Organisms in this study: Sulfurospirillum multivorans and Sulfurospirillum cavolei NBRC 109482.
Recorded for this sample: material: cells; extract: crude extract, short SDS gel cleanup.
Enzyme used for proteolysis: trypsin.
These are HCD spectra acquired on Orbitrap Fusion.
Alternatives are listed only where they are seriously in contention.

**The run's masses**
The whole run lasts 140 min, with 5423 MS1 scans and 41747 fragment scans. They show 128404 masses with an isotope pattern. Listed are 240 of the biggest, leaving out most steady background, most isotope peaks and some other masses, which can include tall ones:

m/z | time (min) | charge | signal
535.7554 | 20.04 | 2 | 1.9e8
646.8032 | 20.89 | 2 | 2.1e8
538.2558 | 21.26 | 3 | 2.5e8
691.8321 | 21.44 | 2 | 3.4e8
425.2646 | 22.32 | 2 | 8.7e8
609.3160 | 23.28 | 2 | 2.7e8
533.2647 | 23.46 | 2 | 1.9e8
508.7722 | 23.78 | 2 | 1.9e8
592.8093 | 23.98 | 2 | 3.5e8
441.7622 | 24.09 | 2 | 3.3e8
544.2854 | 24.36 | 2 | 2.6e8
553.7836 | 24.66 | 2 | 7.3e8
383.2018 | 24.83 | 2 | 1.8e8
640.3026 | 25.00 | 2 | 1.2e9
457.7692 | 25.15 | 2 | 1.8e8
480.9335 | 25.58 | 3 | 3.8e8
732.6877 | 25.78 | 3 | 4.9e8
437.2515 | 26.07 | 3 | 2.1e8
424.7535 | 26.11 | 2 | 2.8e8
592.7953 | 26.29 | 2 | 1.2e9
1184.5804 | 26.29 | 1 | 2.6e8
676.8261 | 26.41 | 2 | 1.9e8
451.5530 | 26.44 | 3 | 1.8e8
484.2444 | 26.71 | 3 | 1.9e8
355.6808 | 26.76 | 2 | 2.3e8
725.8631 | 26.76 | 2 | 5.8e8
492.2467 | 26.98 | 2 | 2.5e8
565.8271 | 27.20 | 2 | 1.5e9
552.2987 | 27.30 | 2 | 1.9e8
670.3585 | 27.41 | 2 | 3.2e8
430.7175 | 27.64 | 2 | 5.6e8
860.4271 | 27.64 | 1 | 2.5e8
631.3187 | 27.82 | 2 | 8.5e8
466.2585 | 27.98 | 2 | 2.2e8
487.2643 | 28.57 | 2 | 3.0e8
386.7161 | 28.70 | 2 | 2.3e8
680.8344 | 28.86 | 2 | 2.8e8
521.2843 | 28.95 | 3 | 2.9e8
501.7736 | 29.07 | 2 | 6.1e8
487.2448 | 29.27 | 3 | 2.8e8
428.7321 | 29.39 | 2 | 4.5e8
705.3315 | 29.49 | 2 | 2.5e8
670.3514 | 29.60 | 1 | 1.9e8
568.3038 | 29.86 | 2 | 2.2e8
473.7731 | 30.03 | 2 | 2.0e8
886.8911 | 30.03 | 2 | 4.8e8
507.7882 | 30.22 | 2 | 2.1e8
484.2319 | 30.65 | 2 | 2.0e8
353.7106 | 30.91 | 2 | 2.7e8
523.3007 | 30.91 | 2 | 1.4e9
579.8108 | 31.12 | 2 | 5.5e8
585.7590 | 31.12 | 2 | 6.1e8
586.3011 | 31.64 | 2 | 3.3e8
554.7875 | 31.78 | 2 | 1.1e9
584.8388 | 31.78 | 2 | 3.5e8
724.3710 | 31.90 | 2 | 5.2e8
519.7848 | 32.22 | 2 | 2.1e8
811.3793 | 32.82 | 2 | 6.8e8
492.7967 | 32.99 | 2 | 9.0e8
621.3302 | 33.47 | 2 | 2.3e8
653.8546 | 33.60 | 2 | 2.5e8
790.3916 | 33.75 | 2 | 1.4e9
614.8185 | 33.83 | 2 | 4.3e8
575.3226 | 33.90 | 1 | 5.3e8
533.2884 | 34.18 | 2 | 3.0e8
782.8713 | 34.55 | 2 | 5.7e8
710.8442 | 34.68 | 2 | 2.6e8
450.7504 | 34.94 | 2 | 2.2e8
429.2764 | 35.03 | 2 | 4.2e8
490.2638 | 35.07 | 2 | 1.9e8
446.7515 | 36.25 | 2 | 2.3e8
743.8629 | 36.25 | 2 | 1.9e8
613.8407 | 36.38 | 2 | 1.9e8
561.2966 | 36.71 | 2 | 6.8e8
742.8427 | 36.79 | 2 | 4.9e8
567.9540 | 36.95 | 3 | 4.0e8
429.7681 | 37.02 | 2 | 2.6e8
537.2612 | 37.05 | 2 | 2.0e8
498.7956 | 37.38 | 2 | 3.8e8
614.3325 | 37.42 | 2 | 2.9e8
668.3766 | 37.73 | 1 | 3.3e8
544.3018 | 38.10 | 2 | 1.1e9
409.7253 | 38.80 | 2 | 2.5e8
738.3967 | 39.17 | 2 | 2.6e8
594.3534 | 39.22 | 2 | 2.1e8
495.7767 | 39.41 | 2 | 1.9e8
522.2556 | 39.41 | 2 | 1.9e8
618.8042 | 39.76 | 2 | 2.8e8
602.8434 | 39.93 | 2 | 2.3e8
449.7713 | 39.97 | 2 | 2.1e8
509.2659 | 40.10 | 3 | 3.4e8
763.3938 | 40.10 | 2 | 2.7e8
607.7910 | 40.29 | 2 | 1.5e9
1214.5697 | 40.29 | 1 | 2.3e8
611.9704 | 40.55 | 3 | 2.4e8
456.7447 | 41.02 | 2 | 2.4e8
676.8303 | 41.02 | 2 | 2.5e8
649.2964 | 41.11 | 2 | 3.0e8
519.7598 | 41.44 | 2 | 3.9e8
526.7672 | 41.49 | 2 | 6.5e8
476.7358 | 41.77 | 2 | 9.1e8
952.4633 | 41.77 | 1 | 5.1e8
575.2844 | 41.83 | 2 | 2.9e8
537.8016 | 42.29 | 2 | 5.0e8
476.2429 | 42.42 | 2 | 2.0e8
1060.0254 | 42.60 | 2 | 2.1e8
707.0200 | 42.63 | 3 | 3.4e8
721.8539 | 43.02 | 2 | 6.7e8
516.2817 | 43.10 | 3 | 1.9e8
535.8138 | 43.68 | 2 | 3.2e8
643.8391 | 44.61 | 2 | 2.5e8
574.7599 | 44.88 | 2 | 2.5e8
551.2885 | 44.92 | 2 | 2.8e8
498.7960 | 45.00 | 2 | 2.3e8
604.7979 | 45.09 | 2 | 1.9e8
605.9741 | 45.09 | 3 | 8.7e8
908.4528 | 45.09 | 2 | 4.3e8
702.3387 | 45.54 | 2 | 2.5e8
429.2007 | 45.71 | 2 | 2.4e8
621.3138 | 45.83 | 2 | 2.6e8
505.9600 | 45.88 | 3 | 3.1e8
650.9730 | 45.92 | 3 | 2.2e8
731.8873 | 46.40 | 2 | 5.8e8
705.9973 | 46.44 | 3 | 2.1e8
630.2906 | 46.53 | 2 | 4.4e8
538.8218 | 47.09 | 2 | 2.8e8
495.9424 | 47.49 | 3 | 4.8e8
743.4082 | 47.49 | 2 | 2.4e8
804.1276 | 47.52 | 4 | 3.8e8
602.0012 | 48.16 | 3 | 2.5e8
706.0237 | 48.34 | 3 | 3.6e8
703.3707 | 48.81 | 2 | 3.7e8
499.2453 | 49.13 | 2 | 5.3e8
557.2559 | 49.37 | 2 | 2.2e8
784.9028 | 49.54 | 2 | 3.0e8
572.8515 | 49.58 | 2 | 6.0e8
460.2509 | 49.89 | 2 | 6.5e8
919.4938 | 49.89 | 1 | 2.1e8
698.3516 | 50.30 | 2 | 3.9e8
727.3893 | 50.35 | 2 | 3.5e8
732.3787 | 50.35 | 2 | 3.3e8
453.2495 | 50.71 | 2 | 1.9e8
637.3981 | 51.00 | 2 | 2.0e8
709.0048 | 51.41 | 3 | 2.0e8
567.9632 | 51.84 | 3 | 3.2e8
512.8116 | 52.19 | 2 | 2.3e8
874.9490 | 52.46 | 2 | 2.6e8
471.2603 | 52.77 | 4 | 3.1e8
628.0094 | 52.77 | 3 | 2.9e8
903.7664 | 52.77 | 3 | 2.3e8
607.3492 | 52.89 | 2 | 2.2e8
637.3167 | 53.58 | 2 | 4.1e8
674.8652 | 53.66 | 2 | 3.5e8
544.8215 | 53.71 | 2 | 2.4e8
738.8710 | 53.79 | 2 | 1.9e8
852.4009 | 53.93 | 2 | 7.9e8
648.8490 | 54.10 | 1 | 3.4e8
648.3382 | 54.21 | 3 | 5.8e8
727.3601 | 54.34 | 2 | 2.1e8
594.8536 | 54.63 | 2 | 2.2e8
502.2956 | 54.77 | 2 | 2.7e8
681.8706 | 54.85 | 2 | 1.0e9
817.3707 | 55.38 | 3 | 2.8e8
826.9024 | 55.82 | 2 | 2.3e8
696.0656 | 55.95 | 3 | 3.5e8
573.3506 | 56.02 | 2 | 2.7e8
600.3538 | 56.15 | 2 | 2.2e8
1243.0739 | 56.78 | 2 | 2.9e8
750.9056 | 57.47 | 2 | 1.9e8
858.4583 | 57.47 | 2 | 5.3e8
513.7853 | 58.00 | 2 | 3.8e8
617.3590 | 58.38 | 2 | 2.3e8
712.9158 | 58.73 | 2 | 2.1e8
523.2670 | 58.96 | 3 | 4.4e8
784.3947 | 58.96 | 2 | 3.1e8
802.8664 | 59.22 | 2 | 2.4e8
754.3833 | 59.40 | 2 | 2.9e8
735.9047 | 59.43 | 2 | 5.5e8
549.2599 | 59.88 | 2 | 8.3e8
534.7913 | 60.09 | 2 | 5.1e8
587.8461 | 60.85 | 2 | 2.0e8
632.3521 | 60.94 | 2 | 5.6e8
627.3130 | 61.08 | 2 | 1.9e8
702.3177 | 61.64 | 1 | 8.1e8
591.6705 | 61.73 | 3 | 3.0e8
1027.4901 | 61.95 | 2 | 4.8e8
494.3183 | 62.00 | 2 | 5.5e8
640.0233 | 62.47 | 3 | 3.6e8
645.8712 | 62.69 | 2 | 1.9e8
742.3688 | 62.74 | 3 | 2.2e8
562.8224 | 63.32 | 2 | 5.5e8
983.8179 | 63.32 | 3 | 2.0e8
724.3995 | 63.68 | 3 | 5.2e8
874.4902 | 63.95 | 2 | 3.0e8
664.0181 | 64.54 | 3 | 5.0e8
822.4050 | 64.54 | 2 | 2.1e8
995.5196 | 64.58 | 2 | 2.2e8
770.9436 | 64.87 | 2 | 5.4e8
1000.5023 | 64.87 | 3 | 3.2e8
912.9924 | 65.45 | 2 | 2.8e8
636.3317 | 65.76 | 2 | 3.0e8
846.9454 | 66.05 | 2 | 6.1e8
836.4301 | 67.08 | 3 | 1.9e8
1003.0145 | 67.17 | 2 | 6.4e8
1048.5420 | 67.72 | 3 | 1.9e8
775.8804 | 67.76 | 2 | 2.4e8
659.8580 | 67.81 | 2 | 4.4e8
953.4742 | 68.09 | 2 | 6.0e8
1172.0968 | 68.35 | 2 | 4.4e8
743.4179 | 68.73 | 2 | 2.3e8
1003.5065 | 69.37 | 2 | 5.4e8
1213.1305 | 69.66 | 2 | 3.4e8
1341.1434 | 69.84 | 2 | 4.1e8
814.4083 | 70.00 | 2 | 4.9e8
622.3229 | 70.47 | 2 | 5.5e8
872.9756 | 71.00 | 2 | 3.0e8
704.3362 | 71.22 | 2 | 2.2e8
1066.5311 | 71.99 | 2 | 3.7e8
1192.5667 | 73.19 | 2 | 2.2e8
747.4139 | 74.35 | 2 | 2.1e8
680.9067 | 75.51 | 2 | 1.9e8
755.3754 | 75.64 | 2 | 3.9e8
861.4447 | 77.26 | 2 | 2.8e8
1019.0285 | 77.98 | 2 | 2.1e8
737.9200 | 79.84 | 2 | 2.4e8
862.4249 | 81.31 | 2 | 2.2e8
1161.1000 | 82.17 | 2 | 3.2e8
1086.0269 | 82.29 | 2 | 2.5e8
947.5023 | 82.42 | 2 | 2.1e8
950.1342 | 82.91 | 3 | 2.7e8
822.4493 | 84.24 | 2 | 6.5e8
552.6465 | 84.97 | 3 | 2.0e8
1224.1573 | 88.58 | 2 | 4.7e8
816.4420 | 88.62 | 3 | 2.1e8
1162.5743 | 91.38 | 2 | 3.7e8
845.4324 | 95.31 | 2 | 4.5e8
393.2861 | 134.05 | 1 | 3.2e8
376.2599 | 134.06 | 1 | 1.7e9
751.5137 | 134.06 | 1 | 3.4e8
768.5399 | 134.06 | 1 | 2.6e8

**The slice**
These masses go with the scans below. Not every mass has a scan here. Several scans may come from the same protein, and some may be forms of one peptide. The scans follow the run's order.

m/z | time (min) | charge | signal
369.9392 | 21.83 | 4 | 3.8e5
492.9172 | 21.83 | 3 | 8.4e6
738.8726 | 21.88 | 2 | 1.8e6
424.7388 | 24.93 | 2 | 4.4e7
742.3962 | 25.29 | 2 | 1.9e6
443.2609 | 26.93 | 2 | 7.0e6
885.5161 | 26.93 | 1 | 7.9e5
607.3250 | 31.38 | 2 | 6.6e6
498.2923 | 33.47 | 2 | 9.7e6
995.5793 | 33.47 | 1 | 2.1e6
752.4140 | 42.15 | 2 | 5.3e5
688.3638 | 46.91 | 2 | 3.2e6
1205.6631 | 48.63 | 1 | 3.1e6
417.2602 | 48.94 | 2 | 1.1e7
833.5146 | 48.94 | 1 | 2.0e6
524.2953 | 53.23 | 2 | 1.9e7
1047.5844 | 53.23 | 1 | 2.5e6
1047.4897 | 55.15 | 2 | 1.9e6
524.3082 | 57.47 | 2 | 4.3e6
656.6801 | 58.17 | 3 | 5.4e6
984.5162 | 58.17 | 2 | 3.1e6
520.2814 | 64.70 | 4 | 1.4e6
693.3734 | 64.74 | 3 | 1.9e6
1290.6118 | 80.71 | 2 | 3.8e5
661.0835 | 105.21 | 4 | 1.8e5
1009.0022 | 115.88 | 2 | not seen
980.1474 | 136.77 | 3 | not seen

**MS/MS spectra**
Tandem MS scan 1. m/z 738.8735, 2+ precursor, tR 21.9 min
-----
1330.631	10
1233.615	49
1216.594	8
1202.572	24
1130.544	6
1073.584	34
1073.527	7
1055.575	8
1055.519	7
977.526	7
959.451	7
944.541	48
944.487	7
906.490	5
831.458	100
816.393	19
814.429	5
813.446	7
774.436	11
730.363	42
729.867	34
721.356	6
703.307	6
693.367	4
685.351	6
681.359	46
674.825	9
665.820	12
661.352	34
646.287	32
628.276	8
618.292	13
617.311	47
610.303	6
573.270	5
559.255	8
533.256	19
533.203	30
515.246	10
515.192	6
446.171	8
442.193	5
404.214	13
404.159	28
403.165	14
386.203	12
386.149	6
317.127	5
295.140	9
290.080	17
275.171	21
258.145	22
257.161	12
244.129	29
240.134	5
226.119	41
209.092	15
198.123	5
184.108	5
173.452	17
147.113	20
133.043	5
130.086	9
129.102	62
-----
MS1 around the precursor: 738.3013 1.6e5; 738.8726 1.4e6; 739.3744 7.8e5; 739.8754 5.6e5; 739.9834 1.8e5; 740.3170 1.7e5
Explained peaks: 147.11 y1, 275.17 y2, 404.21 y3, 533.26 y4, 661.35 y5, 774.44 y6, 831.46 y7, 944.54 y8, 1073.58 y9, 1233.62 y10, 617.31 y10^2+, 681.36 y11^2+, 244.13 b2, 404.16 b3, 533.20 b4, 646.29 b5, 703.31 b6, 816.39 b7, 944.49 b8, 1073.53 b9, 1202.57 b10, 1330.63 b11, 665.82 b11^2+, 129.10 y1-H2O, 130.09 y1-NH3, 257.16 y2-H2O, 258.15 y2-NH3, 386.20 y3-H2O, 515.25 y4-H2O, 813.45 y7-H2O, 814.43 y7-NH3, 1055.58 y9-H2O, 1216.59 y10-NH3, 226.12 b2-H2O, 386.15 b3-H2O, 515.19 b4-H2O, 628.28 b5-H2O, 1055.52 b9-H2O, 618.29 a5, 729.87 prec-H2O^2+, 730.36 prec-NH3^2+, 290.08 int(C[Carbamidomethyl]E), 403.17 int(C[Carbamidomethyl]EI), 133.04 Imm-C(cam)
Sequence: DKC[Carbamidomethyl]EIGLKEEQK
Confidence: 99%

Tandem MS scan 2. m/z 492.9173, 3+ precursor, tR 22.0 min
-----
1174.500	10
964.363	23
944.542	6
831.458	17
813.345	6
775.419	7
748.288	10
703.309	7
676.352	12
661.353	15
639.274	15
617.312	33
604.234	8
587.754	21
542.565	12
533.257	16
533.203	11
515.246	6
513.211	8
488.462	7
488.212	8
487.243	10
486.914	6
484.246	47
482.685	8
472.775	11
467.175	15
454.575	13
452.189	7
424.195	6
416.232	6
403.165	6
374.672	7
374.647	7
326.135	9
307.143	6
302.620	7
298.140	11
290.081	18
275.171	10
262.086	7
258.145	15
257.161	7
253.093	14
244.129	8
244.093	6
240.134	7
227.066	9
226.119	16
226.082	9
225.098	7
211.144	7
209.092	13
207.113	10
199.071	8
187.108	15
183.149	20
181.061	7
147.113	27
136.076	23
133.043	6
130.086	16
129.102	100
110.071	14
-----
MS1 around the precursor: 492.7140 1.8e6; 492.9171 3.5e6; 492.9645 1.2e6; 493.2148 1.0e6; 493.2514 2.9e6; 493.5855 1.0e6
The same neutral mass as scan 1, in a different charge state and at about the same time. Shared peaks include that scan's b6, y1, y2, y4, y5, y7, y8 and y10^2+.
Explained peaks: 147.11 y1, 275.17 y2, 533.26 y4, 661.35 y5, 831.46 y7, 416.23 y7^2+, 944.54 y8, 472.78 y8^2+, 617.31 y10^2+, 454.58 y11^3+, 244.13 b2, 533.20 b4, 703.31 b6, 129.10 y1-H2O, 130.09 y1-NH3, 257.16 y2-H2O, 258.15 y2-NH3, 515.25 y4-H2O, 226.12 b2-H2O, 486.91 prec-H2O^3+, 487.24 prec-NH3^3+, 403.17 int(C[Carbamidomethyl]EI), 133.04 Imm-C(cam)
Sequence: DKC[Carbamidomethyl]EIGLKEEQK
Confidence: 99%
Looks chimeric with: QDVAQDHPISEGSHC[Carbamidomethyl]C[Carbamidomethyl]K [z=4] - 244.09 b2, 307.14 y2, 467.18 y3, 604.23 y4, 748.29 y6, 964.36 y8, 1174.50 y10

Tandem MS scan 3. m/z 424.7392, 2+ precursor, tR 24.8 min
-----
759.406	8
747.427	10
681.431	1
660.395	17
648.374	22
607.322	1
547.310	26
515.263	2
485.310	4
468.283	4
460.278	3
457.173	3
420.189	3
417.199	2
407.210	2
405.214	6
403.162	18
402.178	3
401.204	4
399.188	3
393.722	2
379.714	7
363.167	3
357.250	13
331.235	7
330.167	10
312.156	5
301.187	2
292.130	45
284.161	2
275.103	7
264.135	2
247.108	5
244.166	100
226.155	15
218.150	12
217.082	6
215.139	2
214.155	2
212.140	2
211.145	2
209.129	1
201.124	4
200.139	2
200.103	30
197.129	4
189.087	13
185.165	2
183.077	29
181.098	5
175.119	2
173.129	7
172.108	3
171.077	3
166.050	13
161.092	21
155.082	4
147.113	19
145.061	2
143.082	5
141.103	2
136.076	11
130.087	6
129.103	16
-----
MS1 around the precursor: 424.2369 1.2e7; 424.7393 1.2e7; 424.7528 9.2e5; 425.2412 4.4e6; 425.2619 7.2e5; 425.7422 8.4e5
Explained peaks: 147.11 y1, 218.15 y2, 331.24 y3, 460.28 y4, 547.31 y5, 660.40 y6, 747.43 y7, 189.09 b2, 129.10 y1-H2O, 130.09 y1-NH3, 200.14 y2-H2O, 201.12 y2-NH3, 171.08 b2-H2O, 284.16 b3-H2O, 161.09 a2, 312.16 int(ISE-H2O), 330.17 int(ISE), 401.20 int(SEIA), 417.20 int(SISE)
Sequence: TSISEIAK
Confidence: 99%

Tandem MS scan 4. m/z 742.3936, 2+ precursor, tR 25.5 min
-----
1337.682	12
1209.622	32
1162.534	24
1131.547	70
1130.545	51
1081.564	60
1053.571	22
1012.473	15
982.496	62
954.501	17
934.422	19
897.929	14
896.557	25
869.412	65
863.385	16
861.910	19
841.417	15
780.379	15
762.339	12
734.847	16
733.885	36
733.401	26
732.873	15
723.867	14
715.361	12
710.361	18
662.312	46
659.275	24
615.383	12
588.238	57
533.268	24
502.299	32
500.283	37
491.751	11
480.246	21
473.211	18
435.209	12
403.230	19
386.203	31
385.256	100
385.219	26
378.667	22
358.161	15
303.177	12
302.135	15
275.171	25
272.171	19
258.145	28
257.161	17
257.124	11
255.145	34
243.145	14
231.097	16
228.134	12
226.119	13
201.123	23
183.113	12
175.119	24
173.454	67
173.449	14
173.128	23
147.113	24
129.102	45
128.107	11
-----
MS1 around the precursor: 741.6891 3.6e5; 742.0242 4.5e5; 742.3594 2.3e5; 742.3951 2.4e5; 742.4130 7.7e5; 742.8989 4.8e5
Explained peaks: 147.11 y1, 275.17 y2, 403.23 y3, 502.30 y4, 615.38 y5, 896.56 y8, 473.21 b4, 588.24 b5, 659.28 b6, 378.67 b7^2+, 869.41 b8, 435.21 b8^2+, 982.50 b9, 491.75 b9^2+, 1081.56 b10, 1209.62 b11, 1337.68 b12, 129.10 y1-H2O, 257.16 y2-H2O, 258.15 y2-NH3, 385.22 y3-H2O, 386.20 y3-NH3, 841.42 a8, 954.50 a9, 1053.57 a10, 733.89 prec-NH3^2+
Sequence: NRSDDAPIIVQQK
Confidence: 90%

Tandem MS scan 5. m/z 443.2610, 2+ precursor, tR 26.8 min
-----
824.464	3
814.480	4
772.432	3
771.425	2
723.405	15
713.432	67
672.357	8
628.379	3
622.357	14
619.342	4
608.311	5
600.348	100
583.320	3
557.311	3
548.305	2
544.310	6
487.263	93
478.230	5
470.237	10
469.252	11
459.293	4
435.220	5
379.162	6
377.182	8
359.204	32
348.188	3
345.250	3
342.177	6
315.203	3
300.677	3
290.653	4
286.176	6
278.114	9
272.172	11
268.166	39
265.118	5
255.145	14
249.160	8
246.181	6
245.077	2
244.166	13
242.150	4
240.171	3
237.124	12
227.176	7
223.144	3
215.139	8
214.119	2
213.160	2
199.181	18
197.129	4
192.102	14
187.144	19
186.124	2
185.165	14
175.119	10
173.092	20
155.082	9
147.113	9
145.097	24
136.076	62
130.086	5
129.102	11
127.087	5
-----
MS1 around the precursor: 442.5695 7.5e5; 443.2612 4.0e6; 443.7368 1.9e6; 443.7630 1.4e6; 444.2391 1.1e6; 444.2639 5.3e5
Explained peaks: 175.12 y1, 272.17 y2, 359.20 y3, 487.26 y4, 600.35 y5, 300.68 y5^2+, 713.43 y6, 814.48 y7, 173.09 b2, 286.18 b3, 255.15 y2-NH3, 342.18 y3-NH3, 469.25 y4-H2O, 470.24 y4-NH3, 583.32 y5-NH3, 155.08 b2-H2O, 268.17 b3-H2O, 145.10 a2, 187.14 int(TL-CO), 197.13 int(TL-H2O), 199.18 int(LL-CO), 215.14 int(TL), 227.18 int(LL), 242.15 int(LQ)
Sequence: ATLLQSPR
Confidence: 99%
Looks chimeric with: YTYNVVK [z=2] - 147.11 y1, 246.18 y2, 265.12 b2, 345.25 y3, 459.29 y4, 622.36 y5, 723.41 y6

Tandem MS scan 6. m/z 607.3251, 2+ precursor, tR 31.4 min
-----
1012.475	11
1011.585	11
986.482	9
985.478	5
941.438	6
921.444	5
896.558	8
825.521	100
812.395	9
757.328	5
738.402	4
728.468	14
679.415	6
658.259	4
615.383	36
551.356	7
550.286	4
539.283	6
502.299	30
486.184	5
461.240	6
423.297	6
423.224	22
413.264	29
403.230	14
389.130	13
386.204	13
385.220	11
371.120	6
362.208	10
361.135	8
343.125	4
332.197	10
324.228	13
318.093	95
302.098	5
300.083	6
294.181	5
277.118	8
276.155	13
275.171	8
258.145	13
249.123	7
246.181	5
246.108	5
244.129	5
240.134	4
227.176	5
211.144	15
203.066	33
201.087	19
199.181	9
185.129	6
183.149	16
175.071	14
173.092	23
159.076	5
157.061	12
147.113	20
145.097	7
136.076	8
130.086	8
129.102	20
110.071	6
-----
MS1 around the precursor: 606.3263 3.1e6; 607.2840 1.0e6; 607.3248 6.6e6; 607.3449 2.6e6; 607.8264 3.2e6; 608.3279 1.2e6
Compared with scan 4, this peptide measures about 270.14 Da lighter. Recurring here: scan 4's y1, y2, y3, y4, y5 and y8. Shifted by that mass: scan 4's b5 to 318.09 (b3 here), b6 to 389.13 (b4 here).
Explained peaks: 147.11 y1, 275.17 y2, 403.23 y3, 502.30 y4, 615.38 y5, 728.47 y6, 825.52 y7, 413.26 y7^2+, 896.56 y8, 1011.59 y9, 203.07 b2, 318.09 b3, 389.13 b4, 486.18 b5, 129.10 y1-H2O, 130.09 y1-NH3, 258.15 y2-NH3, 385.22 y3-H2O, 386.20 y3-NH3, 300.08 b3-H2O, 371.12 b4-H2O, 175.07 a2, 361.14 a4, 183.15 int(PI-CO), 199.18 int(II-CO), 211.14 int(PI), 227.18 int(II), 302.10 int(DDA), 324.23 int(PII), 423.30 int(PIIV), 551.36 int(PIIVQ), 679.42 int(PIIVQQ)
Sequence: SDDAPIIVQQK
Confidence: 99%
Looks chimeric with: AEAESWYQTK [z=2] - 201.09 b2, 539.28 y4, 812.40 y6, 941.44 y7, 1012.48 y8

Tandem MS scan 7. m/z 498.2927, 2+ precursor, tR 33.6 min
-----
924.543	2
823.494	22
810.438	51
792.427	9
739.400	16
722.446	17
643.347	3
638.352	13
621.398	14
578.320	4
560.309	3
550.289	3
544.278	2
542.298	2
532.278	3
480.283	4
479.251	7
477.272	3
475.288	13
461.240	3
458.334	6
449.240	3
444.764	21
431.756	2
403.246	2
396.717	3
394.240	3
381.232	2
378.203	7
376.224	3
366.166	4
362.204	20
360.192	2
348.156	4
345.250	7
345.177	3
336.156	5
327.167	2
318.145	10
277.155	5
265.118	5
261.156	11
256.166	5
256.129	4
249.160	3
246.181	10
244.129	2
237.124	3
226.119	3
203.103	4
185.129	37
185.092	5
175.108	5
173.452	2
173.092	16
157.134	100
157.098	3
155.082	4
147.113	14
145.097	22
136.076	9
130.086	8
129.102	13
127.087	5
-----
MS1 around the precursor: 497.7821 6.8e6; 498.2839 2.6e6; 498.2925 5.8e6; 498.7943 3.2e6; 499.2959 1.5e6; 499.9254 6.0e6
Explained peaks: 147.11 y1, 246.18 y2, 345.25 y3, 458.33 y4, 621.40 y5, 722.45 y6, 823.49 y7, 924.54 y8, 173.09 b2, 129.10 y1-H2O, 130.09 y1-NH3, 403.25 y7-H2O^2+, 155.08 b2-H2O, 256.13 b3-H2O, 145.10 a2, 348.16 int(TTY-H2O), 360.19 int(TYL-H2O), 366.17 int(TTY), 376.22 int(YLV), 378.20 int(TYL), 477.27 int(TYLV), 479.25 int(TTYL), 136.08 Imm-Y
Sequence: ATTTYLVVK
Confidence: 99%
Looks chimeric with: AIATYLTNK [z=2] - 185.13 b2, 256.17 b3, 261.16 y2, 362.20 y3, 475.29 y4, 638.35 y5, 739.40 y6, 810.44 y7

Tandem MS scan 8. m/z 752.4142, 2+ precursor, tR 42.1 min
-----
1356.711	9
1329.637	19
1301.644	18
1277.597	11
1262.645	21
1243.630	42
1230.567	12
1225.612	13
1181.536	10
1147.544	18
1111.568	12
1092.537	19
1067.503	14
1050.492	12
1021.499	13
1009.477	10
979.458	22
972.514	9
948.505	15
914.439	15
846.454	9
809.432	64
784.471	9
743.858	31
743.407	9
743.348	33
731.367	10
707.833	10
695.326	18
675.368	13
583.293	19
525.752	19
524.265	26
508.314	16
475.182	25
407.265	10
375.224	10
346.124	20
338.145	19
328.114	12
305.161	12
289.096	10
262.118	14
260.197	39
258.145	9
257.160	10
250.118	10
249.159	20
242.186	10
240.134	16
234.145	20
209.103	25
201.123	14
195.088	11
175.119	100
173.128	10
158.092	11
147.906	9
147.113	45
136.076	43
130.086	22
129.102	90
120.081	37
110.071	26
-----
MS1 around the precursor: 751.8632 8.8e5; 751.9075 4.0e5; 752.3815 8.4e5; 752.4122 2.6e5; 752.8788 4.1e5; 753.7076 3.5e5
Explained peaks: 147.11 y1, 234.15 y2, 675.37 y7, 1021.50 y10, 1092.54 y11, 1262.65 y13, 242.19 b2, 129.10 y1-H2O, 130.09 y1-NH3, 743.41 prec-H2O^2+
Sequence: KIGIASC[Carbamidomethyl]VGLAAESK
Confidence: 90%
Looks chimeric with: AHEREQVEAMFR [z=2] - 175.12 y1, 209.10 b2, 338.15 b3, 524.27 y4, 979.46 b8, 1009.48 y8, 1050.49 b9, 1181.54 b10

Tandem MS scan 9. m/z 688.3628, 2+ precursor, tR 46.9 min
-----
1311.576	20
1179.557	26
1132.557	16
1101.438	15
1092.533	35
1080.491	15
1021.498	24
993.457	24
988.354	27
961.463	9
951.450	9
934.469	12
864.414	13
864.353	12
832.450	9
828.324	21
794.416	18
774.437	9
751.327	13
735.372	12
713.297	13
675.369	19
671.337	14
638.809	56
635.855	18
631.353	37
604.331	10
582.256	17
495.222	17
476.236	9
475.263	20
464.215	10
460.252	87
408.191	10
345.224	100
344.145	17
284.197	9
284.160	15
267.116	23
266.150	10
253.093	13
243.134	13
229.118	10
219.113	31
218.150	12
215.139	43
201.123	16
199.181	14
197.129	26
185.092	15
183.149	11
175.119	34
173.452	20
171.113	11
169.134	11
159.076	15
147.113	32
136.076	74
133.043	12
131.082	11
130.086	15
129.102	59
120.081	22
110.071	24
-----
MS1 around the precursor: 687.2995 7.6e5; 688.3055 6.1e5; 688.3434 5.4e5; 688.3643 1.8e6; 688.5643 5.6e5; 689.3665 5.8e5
Against scan 8, this peptide measures about 128.10 Da lighter. The peaks in common include scan 8's y1, y7, y10 and y11.
Explained peaks: 147.11 y1, 675.37 y7, 774.44 y8, 934.47 y9, 1021.50 y10, 1092.53 y11, 171.11 b2, 284.20 b3, 129.10 y1-H2O, 130.09 y1-NH3, 133.04 Imm-C(cam)
Sequence: IGIASC[Carbamidomethyl]VGLAAESK
Confidence: 90%
Looks chimeric with: VPSVEEMSEQIK [z=2] - 197.13 b2, 284.16 b3, 604.33 y5, 735.37 y6, 864.41 y7, 993.46 y8, 1179.56 y10

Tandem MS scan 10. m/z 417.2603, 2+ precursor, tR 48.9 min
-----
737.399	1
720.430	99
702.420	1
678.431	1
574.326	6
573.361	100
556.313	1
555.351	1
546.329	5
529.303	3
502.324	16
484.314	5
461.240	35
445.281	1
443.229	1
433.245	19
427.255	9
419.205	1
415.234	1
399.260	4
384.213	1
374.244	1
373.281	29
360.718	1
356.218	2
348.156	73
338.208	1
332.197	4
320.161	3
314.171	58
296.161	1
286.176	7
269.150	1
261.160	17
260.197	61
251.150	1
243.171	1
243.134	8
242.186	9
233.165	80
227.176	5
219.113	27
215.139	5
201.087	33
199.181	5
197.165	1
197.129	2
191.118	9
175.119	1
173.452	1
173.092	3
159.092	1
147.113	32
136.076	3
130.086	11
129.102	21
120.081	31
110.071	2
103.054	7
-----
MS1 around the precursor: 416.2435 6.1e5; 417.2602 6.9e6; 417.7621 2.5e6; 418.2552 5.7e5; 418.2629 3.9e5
Explained peaks: 147.11 y1, 260.20 y2, 373.28 y3, 502.32 y4, 573.36 y5, 720.43 y6, 360.72 y6^2+, 261.16 b2, 332.20 b3, 461.24 b4, 574.33 b5, 129.10 y1-H2O, 130.09 y1-NH3, 242.19 y2-H2O, 243.17 y2-NH3, 484.31 y4-H2O, 555.35 y5-H2O, 702.42 y6-H2O, 443.23 b4-H2O, 556.31 b5-H2O, 233.17 a2, 433.25 a4, 546.33 a5, 173.09 int(AE-CO), 191.12 int(FA-CO), 199.18 int(IL-CO), 201.09 int(AE), 215.14 int(EI-CO), 219.11 int(FA), 227.18 int(IL), 243.13 int(EI), 296.16 int(AEI-H2O), 314.17 int(AEI), 338.21 int(EIL-H2O), 348.16 int(FAE), 356.22 int(EIL), 427.26 int(AEIL), 120.08 Imm-F
Sequence: IFAEILK
Confidence: 99%

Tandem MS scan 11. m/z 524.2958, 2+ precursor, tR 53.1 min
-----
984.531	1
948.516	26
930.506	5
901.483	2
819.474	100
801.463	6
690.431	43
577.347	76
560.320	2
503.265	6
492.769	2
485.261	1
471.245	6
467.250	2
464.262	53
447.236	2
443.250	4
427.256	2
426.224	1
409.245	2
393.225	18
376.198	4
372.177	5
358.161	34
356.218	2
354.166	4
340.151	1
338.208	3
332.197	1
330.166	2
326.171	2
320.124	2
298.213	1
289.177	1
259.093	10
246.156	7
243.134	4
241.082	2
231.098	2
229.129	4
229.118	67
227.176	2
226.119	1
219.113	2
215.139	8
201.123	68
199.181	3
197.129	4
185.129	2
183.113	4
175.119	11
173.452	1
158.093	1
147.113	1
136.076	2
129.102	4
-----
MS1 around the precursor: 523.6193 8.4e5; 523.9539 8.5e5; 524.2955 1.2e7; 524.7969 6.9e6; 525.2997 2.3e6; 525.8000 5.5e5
Explained peaks: 175.12 y1, 246.16 y2, 393.23 y3, 464.26 y4, 577.35 y5, 289.18 y5^2+, 690.43 y6, 819.47 y7, 948.52 y8, 229.12 b2, 358.16 b3, 471.25 b4, 158.09 y1-NH3, 229.13 y2-NH3, 376.20 y3-NH3, 447.24 y4-NH3, 560.32 y5-NH3, 801.46 y7-H2O, 930.51 y8-H2O, 340.15 b3-H2O, 201.12 a2, 330.17 a3, 443.25 a4, 185.13 int(LA), 199.18 int(IL-CO), 215.14 int(EI-CO), 219.11 int(AF), 227.18 int(IL), 231.10 int(EE-CO), 241.08 int(EE-H2O), 243.13 int(EI), 259.09 int(EE), 298.21 int(ILA), 332.20 int(LAF), 338.21 int(EIL-H2O), 354.17 int(EEI-H2O), 356.22 int(EIL), 372.18 int(EEI), 427.26 int(EILA), 485.26 int(EEIL)
Sequence: VEEILAFAR
Confidence: 99%

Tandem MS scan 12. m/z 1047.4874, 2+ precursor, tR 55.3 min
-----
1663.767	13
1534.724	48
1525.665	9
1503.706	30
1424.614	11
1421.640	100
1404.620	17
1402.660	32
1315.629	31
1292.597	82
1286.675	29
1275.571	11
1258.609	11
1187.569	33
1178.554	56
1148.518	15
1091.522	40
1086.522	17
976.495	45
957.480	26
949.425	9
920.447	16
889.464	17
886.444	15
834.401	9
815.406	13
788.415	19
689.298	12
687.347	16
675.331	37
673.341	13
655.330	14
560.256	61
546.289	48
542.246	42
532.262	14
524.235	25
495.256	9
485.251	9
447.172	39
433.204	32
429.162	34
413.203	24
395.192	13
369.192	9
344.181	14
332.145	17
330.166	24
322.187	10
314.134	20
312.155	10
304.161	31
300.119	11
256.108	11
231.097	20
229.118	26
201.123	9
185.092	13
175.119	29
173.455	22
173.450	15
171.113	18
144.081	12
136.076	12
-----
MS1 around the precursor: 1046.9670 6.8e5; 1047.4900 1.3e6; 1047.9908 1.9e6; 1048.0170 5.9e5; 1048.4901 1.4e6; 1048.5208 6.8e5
Explained peaks: 175.12 y1, 304.16 y2, 433.20 y3, 546.29 y4, 675.33 y5, 788.42 y6, 889.46 y7, 976.50 y8, 1091.52 y9, 1178.55 y10, 1292.60 y11, 1421.64 y12, 1534.72 y13, 1663.77 y14, 229.12 b2, 330.17 b3, 560.26 b5, 673.34 b6, 1275.57 y11-NH3, 1404.62 y12-NH3, 312.16 b3-H2O, 413.20 b4-H2O, 542.25 b5-H2O, 655.33 b6-H2O, 201.12 a2, 532.26 a5, 231.10 int(TE), 314.13 int(TTE-H2O), 332.15 int(TTE), 344.18 int(TEI), 447.17 int(DTTE)
Sequence: IDTTEIENSDSTLELEER
Confidence: 99%
Looks chimeric with: AVIGSYTSGATEAAQTTYFR [z=2] - 171.11 b2, 322.19 y2, 485.25 y3, 687.35 y5, 815.41 y6, 886.44 y7, 957.48 y8, 1086.52 y9, 1187.57 y10, 1258.61 y11, 1315.63 y12, 1402.66 y13, 1503.71 y14

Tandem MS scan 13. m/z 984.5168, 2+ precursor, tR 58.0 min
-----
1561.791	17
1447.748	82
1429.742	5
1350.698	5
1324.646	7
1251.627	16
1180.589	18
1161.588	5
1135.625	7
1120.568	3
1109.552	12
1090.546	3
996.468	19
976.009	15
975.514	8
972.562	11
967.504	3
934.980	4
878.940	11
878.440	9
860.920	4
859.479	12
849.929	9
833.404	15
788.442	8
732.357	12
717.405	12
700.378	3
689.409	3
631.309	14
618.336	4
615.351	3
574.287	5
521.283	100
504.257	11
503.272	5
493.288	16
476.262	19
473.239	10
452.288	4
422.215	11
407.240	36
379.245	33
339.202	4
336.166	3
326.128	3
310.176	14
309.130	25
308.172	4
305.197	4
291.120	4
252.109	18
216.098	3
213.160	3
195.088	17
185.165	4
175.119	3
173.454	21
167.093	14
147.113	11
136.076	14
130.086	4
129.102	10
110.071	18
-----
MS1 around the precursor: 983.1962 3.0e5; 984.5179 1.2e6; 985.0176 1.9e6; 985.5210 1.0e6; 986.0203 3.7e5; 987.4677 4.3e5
Explained peaks: 147.11 y1, 310.18 y2, 473.24 y3, 574.29 y4, 631.31 y5, 732.36 y6, 833.40 y7, 996.47 y8, 1109.55 y9, 1180.59 y10, 1251.63 y11, 1350.70 y12, 1447.75 y13, 1561.79 y14, 849.93 y15^2+, 878.44 y16^2+, 934.98 y17^2+, 213.16 b2, 407.24 b4, 521.28 b5, 618.34 b6, 717.41 b7, 788.44 b8, 859.48 b9, 972.56 b10, 1135.63 b11, 129.10 y1-H2O, 130.09 y1-NH3, 1429.74 y13-H2O, 503.27 b5-H2O, 504.26 b5-NH3, 700.38 b7-NH3, 185.17 a2, 379.25 a4, 493.29 a5, 689.41 a7, 975.51 prec-H2O^2+, 976.01 prec-NH3^2+, 167.09 int(GH-CO), 195.09 int(GH), 252.11 int(HN), 308.17 int(LGH), 309.13 int(GHN), 339.20 int(PVAA), 422.22 int(LGHN), 452.29 int(PVAAL), 615.35 int(PVAALY), 110.07 Imm-H, 136.08 Imm-Y, 878.94 y16^2+ isotope
Sequence: VLGHNPVAALYTTGTYYK
Confidence: 99%

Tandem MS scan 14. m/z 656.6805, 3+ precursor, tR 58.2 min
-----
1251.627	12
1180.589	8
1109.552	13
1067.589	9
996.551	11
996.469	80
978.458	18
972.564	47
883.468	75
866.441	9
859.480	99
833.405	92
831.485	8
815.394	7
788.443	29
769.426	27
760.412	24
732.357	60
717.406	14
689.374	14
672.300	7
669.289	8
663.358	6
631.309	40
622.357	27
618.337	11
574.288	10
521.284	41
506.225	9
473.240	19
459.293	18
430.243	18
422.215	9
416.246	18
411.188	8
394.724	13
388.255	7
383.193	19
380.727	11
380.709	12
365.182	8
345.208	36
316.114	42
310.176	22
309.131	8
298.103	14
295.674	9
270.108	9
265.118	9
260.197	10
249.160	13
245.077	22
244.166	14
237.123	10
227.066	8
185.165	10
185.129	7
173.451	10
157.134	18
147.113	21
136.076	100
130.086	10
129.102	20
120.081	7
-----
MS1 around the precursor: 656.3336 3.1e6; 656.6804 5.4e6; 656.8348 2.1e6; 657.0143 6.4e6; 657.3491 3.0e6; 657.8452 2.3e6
The same neutral mass as scan 13, in a different charge state and at about the same time. Recurring here: scan 13's y4, y5, y6, y7, y8, y9, y10 and y11.
Explained peaks: 147.11 y1, 310.18 y2, 473.24 y3, 237.12 y3^2+, 574.29 y4, 631.31 y5, 732.36 y6, 833.41 y7, 996.47 y8, 1109.55 y9, 1180.59 y10, 1251.63 y11, 521.28 b5, 618.34 b6, 717.41 b7, 788.44 b8, 394.72 b8^2+, 859.48 b9, 430.24 b9^2+, 972.56 b10, 129.10 y1-H2O, 130.09 y1-NH3, 815.39 y7-H2O, 978.46 y8-H2O, 185.17 a2, 831.49 a9, 157.13 int(AL-CO), 185.13 int(AL), 265.12 int(YT), 309.13 int(GHN), 422.22 int(LGHN), 136.08 Imm-Y
Sequence: VLGHNPVAALYTTGTYYK
Confidence: 99%

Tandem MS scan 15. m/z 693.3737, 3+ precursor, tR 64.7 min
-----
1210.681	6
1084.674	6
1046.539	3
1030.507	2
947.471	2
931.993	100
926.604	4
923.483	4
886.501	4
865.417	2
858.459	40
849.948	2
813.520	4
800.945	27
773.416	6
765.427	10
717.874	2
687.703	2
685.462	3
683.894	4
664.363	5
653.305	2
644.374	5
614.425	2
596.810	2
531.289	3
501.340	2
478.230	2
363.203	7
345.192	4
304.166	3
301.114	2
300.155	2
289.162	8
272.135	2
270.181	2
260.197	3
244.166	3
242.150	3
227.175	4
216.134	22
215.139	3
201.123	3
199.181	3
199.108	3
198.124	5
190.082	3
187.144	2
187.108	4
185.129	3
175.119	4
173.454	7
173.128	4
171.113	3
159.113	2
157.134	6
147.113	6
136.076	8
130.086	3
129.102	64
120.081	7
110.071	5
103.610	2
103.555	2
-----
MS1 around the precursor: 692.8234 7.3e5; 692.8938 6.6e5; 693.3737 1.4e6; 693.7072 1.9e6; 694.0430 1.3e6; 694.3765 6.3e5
Explained peaks: 175.12 y1, 289.16 y2, 531.29 y4, 644.37 y5, 773.42 y6, 886.50 y7, 1210.68 y10, 683.89 y11^2+, 765.43 y12^2+, 800.95 y13^2+, 858.46 y14^2+, 931.99 y15^2+, 664.36 y16^3+, 216.13 b2, 363.20 b3, 478.23 b4, 596.81 b10^2+, 717.87 b12^2+, 272.14 y2-NH3, 849.95 y14-NH3^2+, 923.48 y15-NH3^2+, 198.12 b2-H2O, 199.11 b2-NH3, 345.19 b3-H2O, 947.47 b8-H2O, 687.70 prec-NH3^3+, 199.18 int(LL-CO), 227.18 int(LL), 120.08 Imm-F, 136.08 Imm-Y
Sequence: SKFDAYRPQVIELLENR
Confidence: 99%
Looks chimeric with: DGQGTLQALQILK [z=2] - 147.11 y1, 260.20 y2, 301.11 b3, 501.34 y4, 614.43 y5, 685.46 y6, 813.52 y7, 926.60 y8, 1084.67 y10

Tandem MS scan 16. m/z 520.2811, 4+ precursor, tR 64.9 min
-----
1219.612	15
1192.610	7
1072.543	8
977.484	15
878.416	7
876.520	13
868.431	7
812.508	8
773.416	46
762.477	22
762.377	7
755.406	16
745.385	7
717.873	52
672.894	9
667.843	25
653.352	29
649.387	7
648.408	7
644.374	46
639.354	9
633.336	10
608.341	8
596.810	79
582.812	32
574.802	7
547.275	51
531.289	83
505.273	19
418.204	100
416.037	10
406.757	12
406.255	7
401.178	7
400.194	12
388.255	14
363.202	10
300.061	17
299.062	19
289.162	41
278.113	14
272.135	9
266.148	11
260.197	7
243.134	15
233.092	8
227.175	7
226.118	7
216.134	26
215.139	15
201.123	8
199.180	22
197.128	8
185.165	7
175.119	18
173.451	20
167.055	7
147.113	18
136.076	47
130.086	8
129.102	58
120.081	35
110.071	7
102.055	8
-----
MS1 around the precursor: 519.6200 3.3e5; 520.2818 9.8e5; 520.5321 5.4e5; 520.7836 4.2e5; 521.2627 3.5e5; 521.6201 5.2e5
The same neutral mass as scan 15, in a different charge state and at about the same time. Recurring here: that scan's b3, b10^2+, b12^2+, y1, y2, y4, y5 and y6.
Explained peaks: 175.12 y1, 289.16 y2, 418.20 y3, 531.29 y4, 266.15 y4^2+, 644.37 y5, 773.42 y6, 216.13 b2, 363.20 b3, 868.43 b7, 547.28 b9^2+, 1192.61 b10, 596.81 b10^2+, 653.35 b11^2+, 717.87 b12^2+, 272.14 y2-NH3, 400.19 y3-H2O, 401.18 y3-NH3, 755.41 y6-H2O, 199.18 int(LL-CO), 215.14 int(IE-CO), 226.12 int(PQ), 227.18 int(LL), 243.13 int(IE), 102.06 Imm-E, 120.08 Imm-F, 136.08 Imm-Y
Sequence: SKFDAYRPQVIELLENR
Confidence: 99%

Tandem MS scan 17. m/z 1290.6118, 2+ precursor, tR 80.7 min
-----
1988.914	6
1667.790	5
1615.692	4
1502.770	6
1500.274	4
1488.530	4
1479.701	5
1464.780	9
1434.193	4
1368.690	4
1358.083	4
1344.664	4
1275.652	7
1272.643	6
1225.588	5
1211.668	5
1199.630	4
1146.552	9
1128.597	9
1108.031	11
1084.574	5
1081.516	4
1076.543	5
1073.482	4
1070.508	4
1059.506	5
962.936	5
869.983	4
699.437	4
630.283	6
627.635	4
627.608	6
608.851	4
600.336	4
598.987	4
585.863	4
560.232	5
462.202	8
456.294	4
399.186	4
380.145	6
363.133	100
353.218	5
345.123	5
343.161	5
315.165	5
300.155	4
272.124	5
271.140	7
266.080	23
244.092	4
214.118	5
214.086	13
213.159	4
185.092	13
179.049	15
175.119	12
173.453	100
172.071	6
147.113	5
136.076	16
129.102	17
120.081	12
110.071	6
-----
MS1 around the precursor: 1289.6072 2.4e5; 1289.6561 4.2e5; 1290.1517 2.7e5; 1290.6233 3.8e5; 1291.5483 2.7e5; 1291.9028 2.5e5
Explained peaks: none made
Sequence: none found

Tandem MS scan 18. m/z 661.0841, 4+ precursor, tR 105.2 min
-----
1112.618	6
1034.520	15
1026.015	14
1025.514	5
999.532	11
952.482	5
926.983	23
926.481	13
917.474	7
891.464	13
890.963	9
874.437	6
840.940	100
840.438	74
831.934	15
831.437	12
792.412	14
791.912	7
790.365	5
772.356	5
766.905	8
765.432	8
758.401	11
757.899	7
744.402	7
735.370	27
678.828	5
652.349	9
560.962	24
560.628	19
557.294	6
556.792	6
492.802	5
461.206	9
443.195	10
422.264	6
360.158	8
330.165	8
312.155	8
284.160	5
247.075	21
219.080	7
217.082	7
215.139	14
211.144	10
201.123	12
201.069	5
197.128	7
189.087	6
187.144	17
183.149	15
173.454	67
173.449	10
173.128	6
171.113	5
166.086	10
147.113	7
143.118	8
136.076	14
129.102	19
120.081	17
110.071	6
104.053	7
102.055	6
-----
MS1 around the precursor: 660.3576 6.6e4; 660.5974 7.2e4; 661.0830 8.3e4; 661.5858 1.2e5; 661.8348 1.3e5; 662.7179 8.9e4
Explained peaks: none made
Sequence: unidentified

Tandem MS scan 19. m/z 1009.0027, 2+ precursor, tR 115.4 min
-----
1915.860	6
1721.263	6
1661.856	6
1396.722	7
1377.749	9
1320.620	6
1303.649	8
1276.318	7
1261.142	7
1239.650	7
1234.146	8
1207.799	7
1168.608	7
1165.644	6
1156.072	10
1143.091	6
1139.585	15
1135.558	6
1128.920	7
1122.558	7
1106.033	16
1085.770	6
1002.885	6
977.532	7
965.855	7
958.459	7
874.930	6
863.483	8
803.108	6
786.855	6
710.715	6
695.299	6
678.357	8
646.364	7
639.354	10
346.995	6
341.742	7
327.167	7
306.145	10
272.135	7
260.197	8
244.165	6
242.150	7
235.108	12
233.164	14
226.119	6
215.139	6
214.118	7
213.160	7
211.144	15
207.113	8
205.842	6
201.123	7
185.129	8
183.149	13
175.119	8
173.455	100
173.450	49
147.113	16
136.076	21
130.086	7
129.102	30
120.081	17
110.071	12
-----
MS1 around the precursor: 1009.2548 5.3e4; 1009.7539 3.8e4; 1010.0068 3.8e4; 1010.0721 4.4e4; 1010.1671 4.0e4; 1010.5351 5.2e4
Explained peaks: none made
Sequence: unknown

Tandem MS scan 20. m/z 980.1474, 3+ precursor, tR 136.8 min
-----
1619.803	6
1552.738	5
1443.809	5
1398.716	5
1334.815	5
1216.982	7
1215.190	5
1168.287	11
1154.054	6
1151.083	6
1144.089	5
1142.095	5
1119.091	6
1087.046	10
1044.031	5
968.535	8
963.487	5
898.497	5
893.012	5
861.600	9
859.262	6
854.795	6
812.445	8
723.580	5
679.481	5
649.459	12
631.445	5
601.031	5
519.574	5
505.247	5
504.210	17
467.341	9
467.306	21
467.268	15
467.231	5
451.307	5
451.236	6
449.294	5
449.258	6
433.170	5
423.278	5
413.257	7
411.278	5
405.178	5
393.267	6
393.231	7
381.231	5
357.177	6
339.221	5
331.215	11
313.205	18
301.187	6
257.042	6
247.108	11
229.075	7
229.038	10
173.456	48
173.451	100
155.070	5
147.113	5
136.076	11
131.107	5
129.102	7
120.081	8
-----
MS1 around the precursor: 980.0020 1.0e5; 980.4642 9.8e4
Explained peaks: none made
Sequence: no peptide assigned

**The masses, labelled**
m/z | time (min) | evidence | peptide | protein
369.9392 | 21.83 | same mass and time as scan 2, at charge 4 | DKC[Carbamidomethyl]EIGLKEEQK | DUF1847 domain-containing protein (A0AA86AM23)
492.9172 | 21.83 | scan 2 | DKC[Carbamidomethyl]EIGLKEEQK | DUF1847 domain-containing protein (A0AA86AM23)
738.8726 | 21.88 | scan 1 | DKC[Carbamidomethyl]EIGLKEEQK | DUF1847 domain-containing protein (A0AA86AM23)
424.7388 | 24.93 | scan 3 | TSISEIAK | Recombinase-like protein (A0AA86AKU3)
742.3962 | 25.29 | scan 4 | NRSDDAPIIVQQK | Recombinase-like protein (A0AA86AKU3)
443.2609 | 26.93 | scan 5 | ATLLQSPR | Recombinase-like protein (A0AA86AKU3)
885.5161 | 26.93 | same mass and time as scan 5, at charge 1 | ATLLQSPR | Recombinase-like protein (A0AA86AKU3)
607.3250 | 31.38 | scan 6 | SDDAPIIVQQK | Recombinase-like protein (A0AA86AKU3)
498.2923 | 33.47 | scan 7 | ATTTYLVVK | DUF1847 domain-containing protein (A0AA86AM23)
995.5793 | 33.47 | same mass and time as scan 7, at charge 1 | ATTTYLVVK | DUF1847 domain-containing protein (A0AA86AM23)
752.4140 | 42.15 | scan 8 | KIGIASC[Carbamidomethyl]VGLAAESK | DUF1847 domain-containing protein (A0AA86AM23)
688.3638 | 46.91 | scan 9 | IGIASC[Carbamidomethyl]VGLAAESK | DUF1847 domain-containing protein (A0AA86AM23)
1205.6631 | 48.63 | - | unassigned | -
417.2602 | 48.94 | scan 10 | IFAEILK | DUF1847 domain-containing protein (A0AA86AM23)
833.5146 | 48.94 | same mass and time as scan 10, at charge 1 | IFAEILK | DUF1847 domain-containing protein (A0AA86AM23)
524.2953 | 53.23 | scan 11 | VEEILAFAR | DUF1847 domain-containing protein (A0AA86AM23)
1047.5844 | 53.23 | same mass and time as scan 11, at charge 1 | VEEILAFAR | DUF1847 domain-containing protein (A0AA86AM23)
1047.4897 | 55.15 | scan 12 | IDTTEIENSDSTLELEER | Recombinase-like protein (A0AA86AKU3)
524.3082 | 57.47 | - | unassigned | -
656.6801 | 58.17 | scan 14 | VLGHNPVAALYTTGTYYK | DUF1847 domain-containing protein (A0AA86AM23)
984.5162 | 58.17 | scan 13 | VLGHNPVAALYTTGTYYK | DUF1847 domain-containing protein (A0AA86AM23)
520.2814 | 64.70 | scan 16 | SKFDAYRPQVIELLENR | Recombinase-like protein (A0AA86AKU3)
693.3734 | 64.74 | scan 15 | SKFDAYRPQVIELLENR | Recombinase-like protein (A0AA86AKU3)
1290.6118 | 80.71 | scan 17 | unassigned | -
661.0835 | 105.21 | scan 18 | unassigned | -
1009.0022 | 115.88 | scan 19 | unassigned | -
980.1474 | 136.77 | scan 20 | unassigned | -

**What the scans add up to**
- Scans 1, 2, 7, 8, 9, 10, 11, 13 and 14: 7 peptides of DUF1847 domain-containing protein (SMUL_1464, A0AA86AM23). These scans cover residues 73-81, 87-108, 125-136, 182-190 and 193-210 of its 218 residues.
- Scans 3, 4, 5, 6, 12, 15 and 16: 6 peptides of Recombinase-like protein (SMUL_0140, A0AA86AKU3). These scans cover residues 8-20, 33-50, 143-167 and 193-200 of its 232 residues.